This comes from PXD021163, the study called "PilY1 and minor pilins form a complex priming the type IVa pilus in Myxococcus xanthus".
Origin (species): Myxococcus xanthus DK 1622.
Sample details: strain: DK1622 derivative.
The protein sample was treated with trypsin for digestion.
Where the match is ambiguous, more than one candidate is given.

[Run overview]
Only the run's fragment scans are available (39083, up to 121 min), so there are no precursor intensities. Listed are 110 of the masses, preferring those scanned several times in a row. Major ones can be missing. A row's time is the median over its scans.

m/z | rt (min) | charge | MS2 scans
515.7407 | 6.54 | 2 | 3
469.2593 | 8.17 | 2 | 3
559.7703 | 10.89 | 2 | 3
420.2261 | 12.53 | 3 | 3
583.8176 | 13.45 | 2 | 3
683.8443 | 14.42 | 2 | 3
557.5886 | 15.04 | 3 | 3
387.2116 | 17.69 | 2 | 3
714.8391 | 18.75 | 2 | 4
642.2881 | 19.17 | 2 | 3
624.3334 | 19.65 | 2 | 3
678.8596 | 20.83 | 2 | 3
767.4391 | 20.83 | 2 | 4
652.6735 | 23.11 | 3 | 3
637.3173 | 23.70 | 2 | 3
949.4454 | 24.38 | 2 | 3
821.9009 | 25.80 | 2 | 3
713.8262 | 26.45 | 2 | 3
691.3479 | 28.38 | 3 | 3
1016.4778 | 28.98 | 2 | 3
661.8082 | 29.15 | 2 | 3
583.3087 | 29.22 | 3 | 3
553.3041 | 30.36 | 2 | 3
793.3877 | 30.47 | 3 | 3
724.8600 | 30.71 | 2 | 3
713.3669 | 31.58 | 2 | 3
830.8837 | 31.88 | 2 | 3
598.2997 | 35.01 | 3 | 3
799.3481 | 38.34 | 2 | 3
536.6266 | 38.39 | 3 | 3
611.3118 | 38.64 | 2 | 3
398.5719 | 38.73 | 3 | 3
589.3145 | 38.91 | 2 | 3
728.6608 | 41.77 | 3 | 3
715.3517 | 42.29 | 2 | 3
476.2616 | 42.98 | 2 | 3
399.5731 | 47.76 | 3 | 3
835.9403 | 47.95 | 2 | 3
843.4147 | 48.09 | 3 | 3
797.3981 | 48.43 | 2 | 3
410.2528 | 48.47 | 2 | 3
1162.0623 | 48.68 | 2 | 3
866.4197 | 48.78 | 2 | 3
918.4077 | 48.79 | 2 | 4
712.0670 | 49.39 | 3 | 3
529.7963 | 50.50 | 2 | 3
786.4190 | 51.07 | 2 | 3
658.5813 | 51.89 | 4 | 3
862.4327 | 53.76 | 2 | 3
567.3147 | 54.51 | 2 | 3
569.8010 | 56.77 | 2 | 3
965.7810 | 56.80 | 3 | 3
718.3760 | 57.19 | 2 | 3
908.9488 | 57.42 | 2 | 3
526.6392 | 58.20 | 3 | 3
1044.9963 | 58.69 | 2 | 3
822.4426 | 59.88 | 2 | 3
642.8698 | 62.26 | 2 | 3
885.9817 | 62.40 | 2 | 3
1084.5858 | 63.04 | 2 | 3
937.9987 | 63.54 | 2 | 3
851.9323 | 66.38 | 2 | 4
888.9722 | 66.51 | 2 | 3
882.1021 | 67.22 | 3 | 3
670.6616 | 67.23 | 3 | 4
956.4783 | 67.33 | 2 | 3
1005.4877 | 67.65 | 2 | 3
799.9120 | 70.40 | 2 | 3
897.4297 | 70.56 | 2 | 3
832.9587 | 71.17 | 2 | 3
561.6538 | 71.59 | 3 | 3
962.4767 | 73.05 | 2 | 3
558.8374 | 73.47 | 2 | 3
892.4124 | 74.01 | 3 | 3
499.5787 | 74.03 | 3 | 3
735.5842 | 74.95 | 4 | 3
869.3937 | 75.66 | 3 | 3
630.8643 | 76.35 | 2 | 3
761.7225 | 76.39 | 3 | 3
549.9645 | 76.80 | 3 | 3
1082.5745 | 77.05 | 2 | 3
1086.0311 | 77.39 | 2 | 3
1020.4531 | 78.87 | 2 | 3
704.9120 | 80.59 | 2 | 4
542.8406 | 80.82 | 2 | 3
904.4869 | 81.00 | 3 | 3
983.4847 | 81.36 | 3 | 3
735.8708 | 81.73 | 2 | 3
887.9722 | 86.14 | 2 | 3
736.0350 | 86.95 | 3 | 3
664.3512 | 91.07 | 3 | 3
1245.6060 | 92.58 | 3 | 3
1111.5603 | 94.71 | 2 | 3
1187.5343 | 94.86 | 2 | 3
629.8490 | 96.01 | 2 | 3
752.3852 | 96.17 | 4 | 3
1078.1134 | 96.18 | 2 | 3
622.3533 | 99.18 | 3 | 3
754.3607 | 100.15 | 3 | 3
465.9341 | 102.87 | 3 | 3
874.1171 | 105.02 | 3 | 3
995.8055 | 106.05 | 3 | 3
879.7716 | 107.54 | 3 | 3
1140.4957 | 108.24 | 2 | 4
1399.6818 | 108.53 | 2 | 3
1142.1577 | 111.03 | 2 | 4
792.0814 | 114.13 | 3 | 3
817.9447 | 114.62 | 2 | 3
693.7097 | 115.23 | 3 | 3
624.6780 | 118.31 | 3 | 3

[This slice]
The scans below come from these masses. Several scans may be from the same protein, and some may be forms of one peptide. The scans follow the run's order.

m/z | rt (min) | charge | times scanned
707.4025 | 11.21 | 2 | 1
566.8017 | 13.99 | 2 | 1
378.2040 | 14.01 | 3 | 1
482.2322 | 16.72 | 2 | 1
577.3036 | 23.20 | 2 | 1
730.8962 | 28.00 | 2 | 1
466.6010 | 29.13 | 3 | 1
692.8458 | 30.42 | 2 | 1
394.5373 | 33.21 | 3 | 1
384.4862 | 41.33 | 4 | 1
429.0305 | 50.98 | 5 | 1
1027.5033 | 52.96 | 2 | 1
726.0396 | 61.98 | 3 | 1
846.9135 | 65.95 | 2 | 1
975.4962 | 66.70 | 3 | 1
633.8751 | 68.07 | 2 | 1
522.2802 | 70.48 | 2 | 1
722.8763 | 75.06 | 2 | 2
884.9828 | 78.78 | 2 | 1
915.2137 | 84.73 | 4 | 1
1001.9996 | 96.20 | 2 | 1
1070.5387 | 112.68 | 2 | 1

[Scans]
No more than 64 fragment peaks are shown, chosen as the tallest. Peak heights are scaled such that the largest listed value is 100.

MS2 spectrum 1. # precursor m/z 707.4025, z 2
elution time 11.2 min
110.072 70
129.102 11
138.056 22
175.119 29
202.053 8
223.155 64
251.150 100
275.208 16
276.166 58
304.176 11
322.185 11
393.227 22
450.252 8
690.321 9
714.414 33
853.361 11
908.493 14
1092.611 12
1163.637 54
Explained peaks: y2 +KK 275.208 | y7 714.414 | y9 +GH 908.493 | y11 +AI 1092.611 | y12 +A 1163.637 | b2 +HL 251.150 | b3 +A 322.185 | b4 +A 393.227 | y1-18 129.102 | b3-18 304.176 | a2 223.155 | immonium H 110.072
Plausible peptides: {"HLAAIGHPVAGDKK": 0.90}
Source protein: Pseudouridine synthase (MXAN_5912, Q1CZX4)

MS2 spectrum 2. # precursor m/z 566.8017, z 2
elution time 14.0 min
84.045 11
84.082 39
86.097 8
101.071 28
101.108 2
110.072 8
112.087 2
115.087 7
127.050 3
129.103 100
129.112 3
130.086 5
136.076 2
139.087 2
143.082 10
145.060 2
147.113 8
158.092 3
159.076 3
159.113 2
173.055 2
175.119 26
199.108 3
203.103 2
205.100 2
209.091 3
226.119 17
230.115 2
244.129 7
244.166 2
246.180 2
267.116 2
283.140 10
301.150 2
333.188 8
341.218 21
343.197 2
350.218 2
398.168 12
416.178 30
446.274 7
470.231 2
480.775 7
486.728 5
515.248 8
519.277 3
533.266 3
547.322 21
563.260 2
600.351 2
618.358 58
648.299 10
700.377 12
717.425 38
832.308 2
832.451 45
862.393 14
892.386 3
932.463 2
Explained peaks: y1 +R 175.119 | y3 +SA 333.188 | y4 +I 446.274 | y5 +T 547.322 | y6 +A 618.358 | y7 +V 717.425 | y8 +D 832.451 | y9^2 +K 480.775 | b2 +GD 173.055 | b3 +K 301.150 | b4 +D 416.178 | b5 +V 515.248 | y1-17 158.092 | y6-18 600.351 | b3-18 283.140 | b4-18 398.168 | a2 145.060 | SA internal 159.076 | DK internal 244.129 | KDV internal 343.197 | immonium K-17 84.082 | immonium L/I 86.097 | immonium K 101.108 | immonium R-17 112.087 | immonium R 129.112
Plausible peptides: {"GDKDVATISAR": 0.99}
Source protein: Tryptophan synthase beta chain (trpB, Q1CZH3)

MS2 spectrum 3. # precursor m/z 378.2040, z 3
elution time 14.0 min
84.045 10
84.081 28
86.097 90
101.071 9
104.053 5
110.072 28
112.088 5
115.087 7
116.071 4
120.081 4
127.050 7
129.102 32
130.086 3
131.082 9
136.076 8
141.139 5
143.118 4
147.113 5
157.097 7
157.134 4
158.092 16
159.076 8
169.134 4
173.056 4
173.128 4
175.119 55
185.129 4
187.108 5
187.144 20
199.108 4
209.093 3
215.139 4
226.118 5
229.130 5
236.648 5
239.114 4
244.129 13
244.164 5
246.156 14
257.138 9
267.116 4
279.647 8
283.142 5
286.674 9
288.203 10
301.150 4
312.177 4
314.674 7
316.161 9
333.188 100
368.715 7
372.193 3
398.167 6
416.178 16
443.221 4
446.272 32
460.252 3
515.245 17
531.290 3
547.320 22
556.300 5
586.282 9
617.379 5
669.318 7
Same neutral mass as scan 2, in a different charge state and at about the same time. Recurring here: scan 2's b2, b3, b4, b5, y1, y3, y4 and y5.
Explained peaks: y1 +R 175.119 | y2 +A 246.156 | y3 +S 333.188 | y4 +I 446.272 | y5 +T 547.320 | b2 +GD 173.056 | b3 +K 301.150 | b4 +D 416.178 | b5 +V 515.245 | b6 +A 586.282 | y1-17 158.092 | y2-17 229.130 | y3-17 316.161 | b3-18 283.142 | b4-18 398.167 | b7-18 669.318 | SA-28 internal 131.082 | SA internal 159.076 | TI-28 internal 187.144 | TI internal 215.139 | DK internal 244.129 | immonium K-17 84.081 | immonium L/I 86.097 | immonium R-17 112.088
Plausible peptides: {"GDKDVATISAR": 0.99}
Source protein: Tryptophan synthase beta chain (trpB, Q1CZH3)

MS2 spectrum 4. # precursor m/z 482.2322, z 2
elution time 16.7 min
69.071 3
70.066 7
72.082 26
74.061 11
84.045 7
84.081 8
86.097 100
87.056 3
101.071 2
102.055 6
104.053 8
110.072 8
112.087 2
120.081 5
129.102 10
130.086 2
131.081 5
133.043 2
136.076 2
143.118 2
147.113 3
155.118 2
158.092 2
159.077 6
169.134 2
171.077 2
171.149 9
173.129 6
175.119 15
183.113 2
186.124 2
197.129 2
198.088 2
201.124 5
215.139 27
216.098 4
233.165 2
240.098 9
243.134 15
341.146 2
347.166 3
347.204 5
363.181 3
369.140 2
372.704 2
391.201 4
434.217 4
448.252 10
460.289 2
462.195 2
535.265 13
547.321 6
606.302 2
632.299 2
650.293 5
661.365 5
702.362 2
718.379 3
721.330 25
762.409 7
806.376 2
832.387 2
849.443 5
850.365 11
Explained peaks: y1 +R 175.119 | y3 +GM 363.181 | y4 +A 434.217 | y5 +T 535.265 | y6 +D 650.293 | y7 +A 721.330 | y8 +E 850.365 | b2 +IE 243.134 | y1-17 158.092 | a2 215.139 | immonium T 74.061 | immonium E-18 84.045 | immonium L/I 86.097 | immonium E 102.055 | immonium M 104.053 | immonium R-17 112.087
Plausible peptides: {"IEADTAGMR": 0.99}
Source protein: Pseudouridine synthase (MXAN_5912, Q1CZX4)
Probably mixed in: LSTNVTTAR, charge 2, m/z 481.77; its peaks: b2 201.124 | y3 347.204 | y4 448.252 | y5 547.321 | y6 661.365 | y7 762.409 | y8 849.443

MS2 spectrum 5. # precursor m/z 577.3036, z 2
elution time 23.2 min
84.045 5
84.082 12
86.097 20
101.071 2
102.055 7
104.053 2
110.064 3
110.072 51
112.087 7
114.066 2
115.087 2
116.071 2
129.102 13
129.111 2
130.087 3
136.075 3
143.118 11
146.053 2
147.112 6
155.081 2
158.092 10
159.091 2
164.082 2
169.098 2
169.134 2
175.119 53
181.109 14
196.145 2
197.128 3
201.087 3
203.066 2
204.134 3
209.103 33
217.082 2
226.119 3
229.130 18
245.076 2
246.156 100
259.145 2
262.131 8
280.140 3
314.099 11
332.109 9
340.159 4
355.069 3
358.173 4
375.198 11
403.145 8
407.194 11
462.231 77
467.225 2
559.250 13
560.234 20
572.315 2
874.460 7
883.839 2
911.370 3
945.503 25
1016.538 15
Explained peaks: y1 +R 175.119 | y3 +AE 375.198 | y8 874.460 | y9 +A 945.503 | y10 +A 1016.538 | b2 +HA 209.103 | b3 +A 280.140 | y1-17 158.092 | y3-17 358.173 | b3-18 262.131 | a2 181.109 | immonium E-18 84.045 | immonium L/I 86.097 | immonium E 102.055 | immonium H 110.072 | immonium R-17 112.087
Plausible peptides: {"HAAGLTIDAER": 0.99}
Source protein: Single-stranded-DNA-specific exonuclease RecJ (recJ, Q1D3B9)

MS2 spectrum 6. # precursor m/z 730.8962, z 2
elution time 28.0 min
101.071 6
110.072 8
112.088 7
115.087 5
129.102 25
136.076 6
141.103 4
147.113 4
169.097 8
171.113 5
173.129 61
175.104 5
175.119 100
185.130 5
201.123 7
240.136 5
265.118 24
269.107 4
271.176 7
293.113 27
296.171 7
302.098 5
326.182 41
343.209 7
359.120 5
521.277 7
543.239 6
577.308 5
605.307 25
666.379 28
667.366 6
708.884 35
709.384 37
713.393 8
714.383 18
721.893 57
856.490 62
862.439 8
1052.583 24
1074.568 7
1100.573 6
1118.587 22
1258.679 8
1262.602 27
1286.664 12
Explained peaks: y1 +R 175.119 | y3 +PA 343.209 | y8 856.490 | y12^2 666.379 | b2 +EY 293.113 | b5 +VGR 605.307 | b10 1118.587 | b12 +PA 1286.664 | y3-17 326.182 | y10-17 1052.583 | b10-18 1100.573 | a2 265.118 | a5 577.308 | a12 1258.679 | precursor-18^2 721.893 | PA-28 internal 141.103 | PA internal 169.097 | immonium R-17 112.088 | immonium Y 136.076
Plausible peptides: {"EYVGRPTTLTPAR": 0.90}
Source protein: Tryptophan synthase beta chain (trpB, Q1CZH3)

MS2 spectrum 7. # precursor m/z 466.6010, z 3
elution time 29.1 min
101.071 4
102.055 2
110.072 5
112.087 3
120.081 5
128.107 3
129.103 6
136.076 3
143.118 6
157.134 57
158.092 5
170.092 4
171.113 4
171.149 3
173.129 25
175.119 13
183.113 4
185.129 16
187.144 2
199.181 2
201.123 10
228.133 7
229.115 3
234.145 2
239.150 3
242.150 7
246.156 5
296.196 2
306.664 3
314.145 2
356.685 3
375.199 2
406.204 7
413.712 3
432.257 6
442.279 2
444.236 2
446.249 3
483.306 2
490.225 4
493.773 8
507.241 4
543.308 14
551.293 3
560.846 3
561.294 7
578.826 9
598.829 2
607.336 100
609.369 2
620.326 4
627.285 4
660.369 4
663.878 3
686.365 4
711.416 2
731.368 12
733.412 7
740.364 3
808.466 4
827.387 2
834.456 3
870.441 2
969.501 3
Explained peaks: y1 +R 175.119 | y4 +SGS 406.204 | y7 +PVE 731.368 | y8^2 +R 444.236 | y9^2 +V 493.773 | y10^2 +V 543.308 | y11^2 +A 578.826 | y12^2 +G 607.336 | y13^2 +L 663.878 | b2 +AL 185.129 | b3 +G 242.150 | y1-17 158.092 | y8-17 870.441 | a2 157.134 | LG-28 internal 143.118 | LG internal 171.113 | GAV internal 228.133 | immonium E 102.055 | immonium R-17 112.087
Plausible peptides: {"ALGAVVRPVESGSR": 0.99}
Source protein: Tryptophan synthase beta chain (trpB, Q1CZH3)

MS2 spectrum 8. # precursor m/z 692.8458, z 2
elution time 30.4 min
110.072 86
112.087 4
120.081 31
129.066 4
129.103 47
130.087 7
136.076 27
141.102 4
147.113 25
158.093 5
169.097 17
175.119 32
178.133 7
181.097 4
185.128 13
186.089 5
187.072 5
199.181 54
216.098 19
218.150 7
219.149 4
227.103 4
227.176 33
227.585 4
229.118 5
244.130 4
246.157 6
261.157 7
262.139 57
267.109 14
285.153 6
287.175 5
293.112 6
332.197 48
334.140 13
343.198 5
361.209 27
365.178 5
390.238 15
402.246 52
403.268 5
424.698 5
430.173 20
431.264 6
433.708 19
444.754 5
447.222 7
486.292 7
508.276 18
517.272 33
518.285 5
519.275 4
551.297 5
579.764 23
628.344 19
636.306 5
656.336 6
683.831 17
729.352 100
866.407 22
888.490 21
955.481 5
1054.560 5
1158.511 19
Explained peaks: none made
Plausible peptides: none found

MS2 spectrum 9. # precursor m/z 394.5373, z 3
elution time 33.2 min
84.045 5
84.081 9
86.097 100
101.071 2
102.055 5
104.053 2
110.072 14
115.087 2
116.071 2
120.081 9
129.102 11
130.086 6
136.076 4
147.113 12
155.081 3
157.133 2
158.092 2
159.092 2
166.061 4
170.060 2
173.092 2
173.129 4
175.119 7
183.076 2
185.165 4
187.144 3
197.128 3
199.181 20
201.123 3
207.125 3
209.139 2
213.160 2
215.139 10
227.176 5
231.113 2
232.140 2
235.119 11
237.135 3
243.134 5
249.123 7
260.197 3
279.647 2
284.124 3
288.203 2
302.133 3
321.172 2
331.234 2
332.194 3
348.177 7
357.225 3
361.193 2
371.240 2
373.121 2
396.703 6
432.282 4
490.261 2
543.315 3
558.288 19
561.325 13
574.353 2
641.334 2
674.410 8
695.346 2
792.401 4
Explained peaks: y1 +K 147.113 | y4 +GGA 332.194 | y6 +PE 558.288 | y6^2 279.647 | y7 +H 695.346 | y7^2 348.177 | y8 +P 792.401 | y8^2 396.703 | b2 +IE 243.134 | y1-18 129.102 | y1-17 130.086 | y2-17 201.123 | a2 215.139 | PH-28 internal 207.125 | PH internal 235.119 | PEG internal 284.124 | immonium E-18 84.045 | immonium K-17 84.081 | immonium L/I 86.097 | immonium E 102.055 | immonium H 110.072 | immonium F 120.081
Plausible peptides: {"IEFPHPEGGAK": 0.99}
Source protein: Pseudouridine synthase (MXAN_5912, Q1CZX4)

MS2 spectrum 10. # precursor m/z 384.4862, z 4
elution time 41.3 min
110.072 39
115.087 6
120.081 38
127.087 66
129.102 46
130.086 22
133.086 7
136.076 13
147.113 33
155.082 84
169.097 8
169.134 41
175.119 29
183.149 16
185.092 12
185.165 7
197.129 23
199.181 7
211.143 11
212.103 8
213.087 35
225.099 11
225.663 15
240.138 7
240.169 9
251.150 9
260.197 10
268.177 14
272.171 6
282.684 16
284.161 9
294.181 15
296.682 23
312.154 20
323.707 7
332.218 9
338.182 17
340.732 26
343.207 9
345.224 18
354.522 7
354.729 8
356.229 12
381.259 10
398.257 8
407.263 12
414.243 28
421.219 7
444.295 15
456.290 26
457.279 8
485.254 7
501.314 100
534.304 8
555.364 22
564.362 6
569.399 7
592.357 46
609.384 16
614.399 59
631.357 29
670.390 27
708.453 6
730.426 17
Explained peaks: y1 +K 147.113 | y2 +F 294.181 | y3 +L 407.263 | y5 +SH 631.357 | y6 +V 730.426 | y7^2 +P 414.243 | b5 609.384 | b6 +V 708.453 | b6^2 354.729 | y1-18 129.102 | y1-17 130.086 | b2-17 268.177 | b3-17 381.259 | b5-17 592.357 | b5-17^2 296.682 | PVS internal 284.161 | SHL internal 338.182 | PVSH internal 421.219 | SHLF internal 485.254 | PVSHL internal 534.304 | immonium H 110.072 | immonium F 120.081
Plausible peptides: {"KRLPNVPVSHLFK": 0.99}
Source protein: Pseudouridine synthase (MXAN_5912, Q1CZX4)

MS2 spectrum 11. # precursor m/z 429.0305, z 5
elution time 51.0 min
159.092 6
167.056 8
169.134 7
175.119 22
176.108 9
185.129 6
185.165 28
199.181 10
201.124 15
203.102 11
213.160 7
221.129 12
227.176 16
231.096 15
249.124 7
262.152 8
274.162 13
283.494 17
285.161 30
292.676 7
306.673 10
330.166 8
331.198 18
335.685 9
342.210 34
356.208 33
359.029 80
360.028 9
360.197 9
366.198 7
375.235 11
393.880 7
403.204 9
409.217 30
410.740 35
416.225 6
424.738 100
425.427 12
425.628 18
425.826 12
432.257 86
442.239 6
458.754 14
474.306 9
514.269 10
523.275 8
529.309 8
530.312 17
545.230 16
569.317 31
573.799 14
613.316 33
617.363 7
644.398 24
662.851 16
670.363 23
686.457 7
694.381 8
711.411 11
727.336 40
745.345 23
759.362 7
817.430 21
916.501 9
Explained peaks: y1 +R 175.119 | y2 +S 262.152 | y3 +L 375.235 | y4 +G 432.257 | y5 +H 569.317 | y5^2 285.161 | y6 +T 670.363 | y6^2 335.685 | y7 +F 817.430 | y7^2 409.217 | y8 +V 916.501 | y8^2 458.754 | y9^2 +E 523.275 | y10^2 +T 573.799 | b5^2 306.673 | b6 +V 711.411 | b6^2 356.208 | b7^2 +H 424.738 | b7^3 283.494 | b9^3 +FT 366.198 | b10^2 +E 613.316 | b11^2 +V 662.851 | b11^3 442.239 | y9-18^2 514.269 | b6-17 694.381 | b7-17^2 416.225 | precursor-18^5 425.427 | precursor-17^5 425.628 | LS internal 201.124 | TE-28 internal 203.102 | FT-28 internal 221.129 | TE internal 231.096 | FT internal 249.124 | TEV internal 330.166 | precursor-17^5 iso1 425.826
Plausible peptides: {"RRPAMVHFTEVFTHGLSR": 0.99}
Source protein: Pseudouridine synthase (MXAN_5912, Q1CZX4)

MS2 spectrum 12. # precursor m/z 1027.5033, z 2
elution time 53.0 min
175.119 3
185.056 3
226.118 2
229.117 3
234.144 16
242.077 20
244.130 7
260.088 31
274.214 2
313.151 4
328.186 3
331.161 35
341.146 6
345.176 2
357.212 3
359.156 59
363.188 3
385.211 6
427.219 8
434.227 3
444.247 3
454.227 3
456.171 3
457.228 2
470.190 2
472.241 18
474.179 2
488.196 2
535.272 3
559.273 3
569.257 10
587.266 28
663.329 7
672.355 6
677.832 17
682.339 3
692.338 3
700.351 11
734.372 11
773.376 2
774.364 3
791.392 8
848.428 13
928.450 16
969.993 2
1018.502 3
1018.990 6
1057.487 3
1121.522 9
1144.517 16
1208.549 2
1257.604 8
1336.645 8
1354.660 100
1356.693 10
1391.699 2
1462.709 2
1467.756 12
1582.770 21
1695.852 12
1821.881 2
Explained peaks: y2 +SK 234.144 | y3 +E 363.188 | y4 +A 434.227 | y5 +T 535.272 | y6 +Q 663.329 | y7 +Q 791.392 | y8 +H 928.450 | y9 +E 1057.487 | y10 +S 1144.517 | y11 +L 1257.604 | y12 +P 1354.660 | y12^2 677.832 | y13 +L 1467.756 | y13^2 734.372 | y14 +D 1582.770 | y15 +I 1695.852 | y15^2 848.428 | y18^2 +SGV 969.993 | b3 +DSG 260.088 | b4 +V 359.156 | b5 +I 472.241 | b6 +D 587.266 | b7 +L 700.351 | y3-18 345.176 | y7-18 773.376 | y7-17 774.364 | y12-18 1336.645 | b2-18 185.056 | b3-18 242.077 | b4-18 341.146 | b5-18 454.227 | b6-18 569.257 | b7-18 682.339 | a4 331.161 | a5 444.247 | a6 559.273 | a7 672.355 | precursor-18^2 1018.502 | precursor-17^2 1018.990 | SGV-18 internal 226.118 | ID internal 229.117 | SGV internal 244.130 | VID internal 328.186 | SGVI internal 357.212 | GVID internal 385.211 | PLSE internal 427.219 | PLSEHQ internal 692.338
Plausible peptides: {"DSGVIDLPLSEHQQTAESK": 0.99}
Source protein: Pseudouridine synthase (MXAN_5912, Q1CZX4)

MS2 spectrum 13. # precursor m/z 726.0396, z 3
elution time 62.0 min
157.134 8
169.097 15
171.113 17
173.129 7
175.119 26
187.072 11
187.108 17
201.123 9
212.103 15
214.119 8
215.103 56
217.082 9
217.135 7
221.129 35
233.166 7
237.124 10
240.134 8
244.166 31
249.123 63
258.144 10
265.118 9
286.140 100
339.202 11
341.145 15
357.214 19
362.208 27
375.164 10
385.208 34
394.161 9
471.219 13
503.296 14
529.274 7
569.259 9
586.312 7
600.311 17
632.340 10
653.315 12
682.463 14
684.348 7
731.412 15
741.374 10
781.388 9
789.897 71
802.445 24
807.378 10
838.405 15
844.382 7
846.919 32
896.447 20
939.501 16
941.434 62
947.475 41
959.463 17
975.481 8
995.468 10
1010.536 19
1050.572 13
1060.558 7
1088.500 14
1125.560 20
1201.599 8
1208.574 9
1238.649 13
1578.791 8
Explained peaks: y1 +R 175.119 | y4 +SLQ 503.296 | y5 +E 632.340 | y6 +V 731.412 | y7 +A 802.445 | y8 +H 939.501 | y9 +A 1010.536 | y10 +D 1125.560 | y11 +L 1238.649 | y12^2 +E 684.348 | y13^2 +N 741.374 | y14 +P 1578.791 | y14^2 789.897 | y15^2 +N 846.919 | y16^2 +V 896.447 | b2 +VD 215.103 | b3 +A 286.140 | b4 +V 385.208 | y14-17^2 781.388 | y15-17^2 838.405 | a2 187.108 | a3 258.144 | a4 357.214 | AV internal 171.113 | SL-28 internal 173.129 | DA internal 187.072 | SL internal 201.123 | NP internal 212.103 | VN internal 214.119 | ES internal 217.082 | PNE internal 341.145 | PNELD internal 569.259
Plausible peptides: {"VDAVVNPNELDAHAVESLQR": 0.99}
Source protein: Single-stranded-DNA-specific exonuclease RecJ (recJ, Q1D3B9)

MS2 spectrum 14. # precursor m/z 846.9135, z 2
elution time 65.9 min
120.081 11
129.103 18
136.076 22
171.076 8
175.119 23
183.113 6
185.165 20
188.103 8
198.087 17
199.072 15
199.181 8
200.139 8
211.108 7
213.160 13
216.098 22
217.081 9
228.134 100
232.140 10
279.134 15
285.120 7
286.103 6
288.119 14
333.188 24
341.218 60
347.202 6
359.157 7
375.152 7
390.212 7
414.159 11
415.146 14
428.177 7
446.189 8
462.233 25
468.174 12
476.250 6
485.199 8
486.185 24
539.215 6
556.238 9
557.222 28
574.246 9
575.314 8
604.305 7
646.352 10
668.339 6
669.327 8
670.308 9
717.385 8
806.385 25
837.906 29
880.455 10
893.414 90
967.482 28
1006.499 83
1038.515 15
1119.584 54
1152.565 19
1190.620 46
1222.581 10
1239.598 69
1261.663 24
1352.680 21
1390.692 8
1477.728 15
Explained peaks: y1 +R 175.119 | y2 +G 232.140 | y3 +T 333.188 | y4 +E 462.233 | y5 +I 575.314 | y6 +A 646.352 | y7 +C[+57.0215] 806.385 | y8 +S 893.414 | y9 +L 1006.499 | y10 +L 1119.584 | y11 +A 1190.620 | y12 +A 1261.663 | y13 +E 1390.692 | y14 +S 1477.728 | b2 +QS 216.098 | b6 574.246 | b2-18 198.087 | b2-17 199.072 | b3-18 285.120 | b3-17 286.103 | b4-18 414.159 | b4-17 415.146 | b5-18 485.199 | b5-17 486.185 | b6-18 556.238 | b6-17 557.222 | b7-17 670.308 | a2 188.103 | precursor-18^2 837.906 | SE internal 217.081 | SEA internal 288.119 | SEAA internal 359.157 | SSEA internal 375.152
Plausible peptides: {"QSSEAALLSC[+57.0215]AIETGR": 0.99}
Source protein: Pseudouridine synthase (MXAN_5912, Q1CZX4)

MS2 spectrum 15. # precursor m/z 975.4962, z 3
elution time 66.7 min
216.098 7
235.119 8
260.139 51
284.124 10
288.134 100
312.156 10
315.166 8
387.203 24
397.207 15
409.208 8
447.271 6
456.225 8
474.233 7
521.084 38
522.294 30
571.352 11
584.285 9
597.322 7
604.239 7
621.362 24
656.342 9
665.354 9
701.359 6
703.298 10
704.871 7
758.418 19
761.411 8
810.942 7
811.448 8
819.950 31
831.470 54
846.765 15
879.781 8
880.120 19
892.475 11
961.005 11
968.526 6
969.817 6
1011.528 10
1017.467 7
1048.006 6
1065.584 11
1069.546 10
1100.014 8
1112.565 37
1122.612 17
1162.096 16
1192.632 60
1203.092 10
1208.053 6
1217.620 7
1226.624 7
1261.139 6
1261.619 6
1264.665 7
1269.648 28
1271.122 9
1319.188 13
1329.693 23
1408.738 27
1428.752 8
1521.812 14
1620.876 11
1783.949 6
Explained peaks: y5 571.352 | y7 +PY 831.470 | y8 +H 968.526 | y9 +P 1065.584 | y10 +G 1122.612 | y11^2 +A 597.322 | y12 +A 1264.665 | y14 +GS 1408.738 | y14^2 704.871 | y15 +I 1521.812 | y15^2 761.411 | y16 +V 1620.876 | y16^2 810.942 | y17 +Y 1783.949 | y17^2 892.475 | y18^2 +H 961.005 | y19^2 +T 1011.528 | y21^2 +SD 1112.565 | y22^2 +V 1162.096 | y24^2 +SQ 1269.648 | y24^3 846.765 | y25^2 +V 1319.188 | y25^3 879.781 | b2 +TW 288.134 | b3 +V 387.203 | b4 +S 474.233 | b6 +QV 701.359 | y23-17^2 1217.620 | y24-17^2 1261.139 | b4-18 456.225 | b5-18 584.285 | a2 260.139 | precursor-17^3 969.817 | SQ internal 216.098 | PH internal 235.119 | VSQ internal 315.166 | y16^2 iso1 811.448 | y25^3 iso1 880.120
Plausible peptides: {"TWVSQVSDTHYVIGSAAGPHPYPTVVR": 0.99}
Source protein: Tryptophan synthase beta chain (trpB, Q1CZH3)

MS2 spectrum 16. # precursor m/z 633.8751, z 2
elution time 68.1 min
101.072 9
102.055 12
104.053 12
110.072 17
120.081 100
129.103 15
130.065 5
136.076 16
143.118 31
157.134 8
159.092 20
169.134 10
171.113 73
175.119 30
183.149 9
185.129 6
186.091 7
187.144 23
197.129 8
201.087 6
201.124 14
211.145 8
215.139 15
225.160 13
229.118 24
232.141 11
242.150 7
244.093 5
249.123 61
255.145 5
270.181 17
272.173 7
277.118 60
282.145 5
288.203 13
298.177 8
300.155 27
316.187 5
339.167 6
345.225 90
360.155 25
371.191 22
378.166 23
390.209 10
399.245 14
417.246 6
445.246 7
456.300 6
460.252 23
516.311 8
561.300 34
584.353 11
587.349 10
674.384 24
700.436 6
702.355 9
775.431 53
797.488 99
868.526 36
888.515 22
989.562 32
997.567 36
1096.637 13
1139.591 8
Explained peaks: y1 +R 175.119 | y2 +L 288.203 | y3 +E 417.246 | y4 +V 516.311 | y5 +A 587.349 | y6 +L 700.436 | y7 +P 797.488 | y7^2 399.245 | y8 +A 868.526 | y9 +E 997.567 | y10 +V 1096.637 | b2 +VA 171.113 | b3 +V 270.181 | a2 143.118 | AVE-18 internal 282.145 | AVE internal 300.155 | AVEA internal 371.191 | immonium E 102.055
Plausible peptides: {"VAVEAPLAVELR": 0.99}
Source protein: Pseudouridine synthase (MXAN_5912, Q1CZX4)

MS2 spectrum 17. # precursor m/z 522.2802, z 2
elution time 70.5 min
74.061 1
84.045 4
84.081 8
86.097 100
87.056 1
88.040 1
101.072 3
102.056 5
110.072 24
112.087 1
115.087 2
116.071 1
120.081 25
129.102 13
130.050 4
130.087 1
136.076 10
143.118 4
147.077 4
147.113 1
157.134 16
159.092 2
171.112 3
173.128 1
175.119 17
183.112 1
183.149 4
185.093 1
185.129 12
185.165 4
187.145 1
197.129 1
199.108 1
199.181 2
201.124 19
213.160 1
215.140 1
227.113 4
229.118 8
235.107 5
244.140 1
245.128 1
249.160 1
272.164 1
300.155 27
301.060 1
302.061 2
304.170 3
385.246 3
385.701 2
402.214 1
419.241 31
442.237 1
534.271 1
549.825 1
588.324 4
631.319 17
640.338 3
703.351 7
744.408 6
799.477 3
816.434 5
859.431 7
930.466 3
Explained peaks: y1 +R 175.119 | y3 +PF 419.241 | y4 +D 534.271 | y5 +P 631.319 | y6 +L 744.408 | y7 +D 859.431 | y8 +A 930.466 | b2 +LA 185.129 | b3 +D 300.155 | y3-17 402.214 | a2 157.134 | DL-28 internal 201.124 | DL internal 229.118 | PF internal 245.128 | immonium L/I 86.097 | immonium D 88.040 | immonium R-17 112.087 | immonium F 120.081
Plausible peptides: {"LADLPDPFR": 0.99}
Source protein: Single-stranded-DNA-specific exonuclease RecJ (recJ, Q1D3B9)

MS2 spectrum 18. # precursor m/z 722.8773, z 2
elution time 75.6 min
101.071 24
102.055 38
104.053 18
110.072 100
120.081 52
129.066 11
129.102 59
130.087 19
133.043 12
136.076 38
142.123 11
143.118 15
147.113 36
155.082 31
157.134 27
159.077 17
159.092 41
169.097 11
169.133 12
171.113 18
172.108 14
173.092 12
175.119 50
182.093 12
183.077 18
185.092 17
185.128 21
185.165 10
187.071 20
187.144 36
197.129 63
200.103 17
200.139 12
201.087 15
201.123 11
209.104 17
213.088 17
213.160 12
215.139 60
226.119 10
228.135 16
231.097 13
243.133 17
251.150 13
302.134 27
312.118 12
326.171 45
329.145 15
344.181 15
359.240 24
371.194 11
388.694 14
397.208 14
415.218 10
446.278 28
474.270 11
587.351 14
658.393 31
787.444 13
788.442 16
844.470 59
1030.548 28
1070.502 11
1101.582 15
Explained peaks: y1 +K 147.113 | y3 +WL 446.278 | y7 787.444 | y8 +G 844.470 | y9 +W 1030.548 | y10 +A 1101.582 | b2 +LT 215.139 | b3 +E 344.181 | b4 +A 415.218 | y1-18 129.102 | y1-17 130.087 | b2-18 197.129 | b3-18 326.171 | b4-18 397.208 | a2 187.144 | TEA internal 302.134 | immonium E 102.055 | immonium W 159.092
Plausible peptides: {"LTEAWGGANVWLK": 0.90}
Source protein: Tryptophan synthase beta chain (trpB, Q1CZH3)

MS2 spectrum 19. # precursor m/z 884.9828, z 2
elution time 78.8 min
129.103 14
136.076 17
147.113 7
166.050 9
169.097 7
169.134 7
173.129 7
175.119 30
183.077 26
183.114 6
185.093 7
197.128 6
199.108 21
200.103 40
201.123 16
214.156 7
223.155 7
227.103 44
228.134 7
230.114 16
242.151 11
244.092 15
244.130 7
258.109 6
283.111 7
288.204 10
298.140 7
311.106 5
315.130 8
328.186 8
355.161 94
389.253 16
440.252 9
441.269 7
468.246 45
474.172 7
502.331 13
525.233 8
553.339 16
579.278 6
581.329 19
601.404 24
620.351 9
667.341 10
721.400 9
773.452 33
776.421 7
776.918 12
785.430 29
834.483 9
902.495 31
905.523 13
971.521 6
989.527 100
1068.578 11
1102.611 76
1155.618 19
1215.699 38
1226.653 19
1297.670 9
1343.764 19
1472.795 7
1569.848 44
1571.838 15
Explained peaks: y1 +R 175.119 | y2 +I 288.204 | y3 +T 389.253 | y4 +L 502.331 | y5 +V 601.404 | y7 +GD 773.452 | y8 +E 902.495 | y9 +S 989.527 | y10 +L 1102.611 | y11 +L 1215.699 | y12 +Q 1343.764 | y13 +E 1472.795 | y14 +P 1569.848 | y14^2 785.430 | b2 +AQ 200.103 | b6 667.341 | y9-18 971.521 | y14-18^2 776.421 | y14-17^2 776.918 | b2-17 183.077 | LS-28 internal 173.129 | LS-18 internal 183.114 | PE-28 internal 199.108 | LS internal 201.123 | QL-28 internal 214.156 | PE internal 227.103 | EQ-28 internal 230.114 | QL internal 242.151 | EQ internal 258.109 | DVL internal 328.186 | QPE internal 355.161 | PEQL internal 468.246 | PEQLL internal 581.329
Plausible peptides: {"AQPEQLLSEGDVLTIR": 0.90}
Source protein: Pseudouridine synthase (MXAN_5912, Q1CZX4)

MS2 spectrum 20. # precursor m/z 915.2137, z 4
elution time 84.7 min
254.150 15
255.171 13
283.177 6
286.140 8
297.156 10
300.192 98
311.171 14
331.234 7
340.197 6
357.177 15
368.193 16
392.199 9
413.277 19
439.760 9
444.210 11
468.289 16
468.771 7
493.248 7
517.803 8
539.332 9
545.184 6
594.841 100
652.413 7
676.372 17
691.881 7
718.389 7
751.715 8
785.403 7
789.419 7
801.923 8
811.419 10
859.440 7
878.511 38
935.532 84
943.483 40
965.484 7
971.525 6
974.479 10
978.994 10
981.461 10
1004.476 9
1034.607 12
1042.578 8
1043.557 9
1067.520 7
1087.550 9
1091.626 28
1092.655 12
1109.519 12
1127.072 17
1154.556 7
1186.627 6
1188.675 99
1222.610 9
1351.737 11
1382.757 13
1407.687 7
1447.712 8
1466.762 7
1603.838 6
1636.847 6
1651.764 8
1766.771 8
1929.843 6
Explained peaks: y3 +LAK 331.234 | y4 +H 468.289 | y5 +A 539.332 | y6 +L 652.413 | y8 +PE 878.511 | y8^2 439.760 | y9 +G 935.532 | y10 +V 1034.607 | y10^2 517.803 | y11 +G 1091.626 | y12 +P 1188.675 | y12^2 594.841 | y13 +Y 1351.737 | y13^2 676.372 | y14 +D 1466.762 | b3 +SLV 300.192 | b4 +L 413.277 | b7 +QDE 785.403 | b21-18^2 1087.550 | PGV internal 254.150 | GLD internal 286.140 | PGVG internal 311.171 | LQD internal 357.177
Plausible peptides: {"SLVLQDEDGQIQEAHSISAGLDYPGVGPELAHLAK": 0.90}
Source protein: Tryptophan synthase beta chain (trpB, Q1CZH3)

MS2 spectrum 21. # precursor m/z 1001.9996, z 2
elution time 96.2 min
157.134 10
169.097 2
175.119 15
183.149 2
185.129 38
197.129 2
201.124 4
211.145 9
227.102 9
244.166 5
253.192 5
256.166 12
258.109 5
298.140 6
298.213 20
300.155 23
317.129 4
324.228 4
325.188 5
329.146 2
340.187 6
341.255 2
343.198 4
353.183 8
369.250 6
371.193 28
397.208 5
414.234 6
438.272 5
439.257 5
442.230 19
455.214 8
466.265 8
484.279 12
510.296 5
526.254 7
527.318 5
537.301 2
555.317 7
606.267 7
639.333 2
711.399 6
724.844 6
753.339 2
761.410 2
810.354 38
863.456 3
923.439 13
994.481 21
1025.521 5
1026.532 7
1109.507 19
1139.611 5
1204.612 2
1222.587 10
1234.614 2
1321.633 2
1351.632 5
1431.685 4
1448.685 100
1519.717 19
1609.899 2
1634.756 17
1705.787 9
Explained peaks: y1 +R 175.119 | y5 606.267 | y6 +F 753.339 | y7 +G 810.354 | y8 +I 923.439 | y9 +A 994.481 | y10 +D 1109.507 | y11 +L 1222.587 | y12 +E 1351.632 | y13 +P 1448.685 | y13^2 724.844 | y14 +A 1519.717 | y15 +D 1634.756 | y16 +A 1705.787 | b2 +LA 185.129 | b3 +L 298.213 | b4 +A 369.250 | b5 +D 484.279 | b6 +A 555.317 | b5-18 466.265 | b6-18 537.301 | a2 157.134 | a4 341.255 | a6 527.318 | AP internal 169.097 | PE internal 227.102 | ALA internal 256.166 | ADA internal 258.109 | APE internal 298.140 | LAD internal 300.155 | NMA internal 317.129 | PEL internal 340.187 | ALAD internal 371.193 | PELD internal 455.214 | PELDA internal 526.254 | PELDAI internal 639.333
Plausible peptides: {"LALADAPELDAIGFNMADR": 0.99}
Source protein: Single-stranded-DNA-specific exonuclease RecJ (recJ, Q1D3B9)

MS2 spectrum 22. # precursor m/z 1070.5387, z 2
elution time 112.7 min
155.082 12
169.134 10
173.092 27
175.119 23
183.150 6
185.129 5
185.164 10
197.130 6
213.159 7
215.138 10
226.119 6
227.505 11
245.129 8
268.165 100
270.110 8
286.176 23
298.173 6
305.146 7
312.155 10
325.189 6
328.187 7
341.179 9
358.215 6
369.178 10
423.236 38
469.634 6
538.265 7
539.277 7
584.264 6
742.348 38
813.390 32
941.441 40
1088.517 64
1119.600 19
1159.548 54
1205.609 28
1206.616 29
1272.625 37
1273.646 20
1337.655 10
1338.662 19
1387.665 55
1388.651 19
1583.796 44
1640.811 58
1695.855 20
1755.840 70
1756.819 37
Explained peaks: y1 +R 175.119 | y3 +TF 423.236 | y4 +D 538.265 | y6 +GF 742.348 | y7 +A 813.390 | y8 +Q 941.441 | y9 +F 1088.517 | y10 +A 1159.548 | y11 +L 1272.625 | y12 +D 1387.665 | y14 +PV 1583.796 | y15 +G 1640.811 | y16 +D 1755.840 | b2 +AT 173.092 | b3 +L 286.176 | b2-18 155.082 | b3-18 268.165 | b6-18 539.277 | PV-28 internal 169.134 | LA internal 185.129 | LV-28 internal 185.164 | PV internal 197.130 | LV internal 213.159 | TL internal 215.138 | DGP internal 270.110 | PVD internal 312.155 | LVD internal 328.187 | VDGP internal 369.178
Plausible peptides: {"ATLVDGPVDLAFQAGFDTFR": 0.99}
Source protein: Single-stranded-DNA-specific exonuclease RecJ (recJ, Q1D3B9)

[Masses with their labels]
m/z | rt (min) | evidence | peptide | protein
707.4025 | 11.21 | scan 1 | HLAAIGHPVAGDKK | Pseudouridine synthase (Q1CZX4)
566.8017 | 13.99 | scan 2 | GDKDVATISAR | trpB
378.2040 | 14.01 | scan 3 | GDKDVATISAR | trpB
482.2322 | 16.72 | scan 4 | IEADTAGMR | Pseudouridine synthase (Q1CZX4)
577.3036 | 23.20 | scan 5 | HAAGLTIDAER | recJ
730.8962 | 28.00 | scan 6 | EYVGRPTTLTPAR | trpB
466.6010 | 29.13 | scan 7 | ALGAVVRPVESGSR | trpB
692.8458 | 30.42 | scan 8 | unknown | -
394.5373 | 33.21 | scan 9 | IEFPHPEGGAK | Pseudouridine synthase (Q1CZX4)
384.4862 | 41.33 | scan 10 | KRLPNVPVSHLFK | Pseudouridine synthase (Q1CZX4)
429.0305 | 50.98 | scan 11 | RRPAMVHFTEVFTHGLSR | Pseudouridine synthase (Q1CZX4)
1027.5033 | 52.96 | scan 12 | DSGVIDLPLSEHQQTAESK | Pseudouridine synthase (Q1CZX4)
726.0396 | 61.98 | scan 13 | VDAVVNPNELDAHAVESLQR | recJ
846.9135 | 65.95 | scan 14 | QSSEAALLSC[+57.0215]AIETGR | Pseudouridine synthase (Q1CZX4)
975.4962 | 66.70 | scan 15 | TWVSQVSDTHYVIGSAAGPHPYPTVVR | trpB
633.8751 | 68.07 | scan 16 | VAVEAPLAVELR | Pseudouridine synthase (Q1CZX4)
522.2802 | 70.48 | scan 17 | LADLPDPFR | recJ
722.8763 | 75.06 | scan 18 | LTEAWGGANVWLK | trpB
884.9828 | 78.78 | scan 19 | AQPEQLLSEGDVLTIR | Pseudouridine synthase (Q1CZX4)
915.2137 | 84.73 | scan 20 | SLVLQDEDGQIQEAHSISAGLDYPGVGPELAHLAK | trpB
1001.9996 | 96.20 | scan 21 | LALADAPELDAIGFNMADR | recJ
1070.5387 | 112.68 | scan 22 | ATLVDGPVDLAFQAGFDTFR | recJ

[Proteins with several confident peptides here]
- Scans 1, 4, 9, 10, 11, 12, 14, 16 and 19: 9 peptides of Pseudouridine synthase (MXAN_5912, Q1CZX4). These scans cover residues 6-14, 21-33, 47-62, 157-174, 188-206, 225-240, 247-260 and 286-308 of its 318 residues.
- Scans 2, 3, 6, 7, 15, 18 and 20: 6 peptides of Tryptophan synthase beta chain (trpB, Q1CZH3). These scans cover residues 52-64, 66-78, 153-166, 178-204, 286-320 and 381-391 of its 401 residues.
- Scans 5, 13, 17, 21 and 22: 5 peptides of Single-stranded-DNA-specific exonuclease RecJ (recJ, Q1D3B9). These scans cover residues 52-60, 425-435, 462-481 and 519-557 of its 573 residues.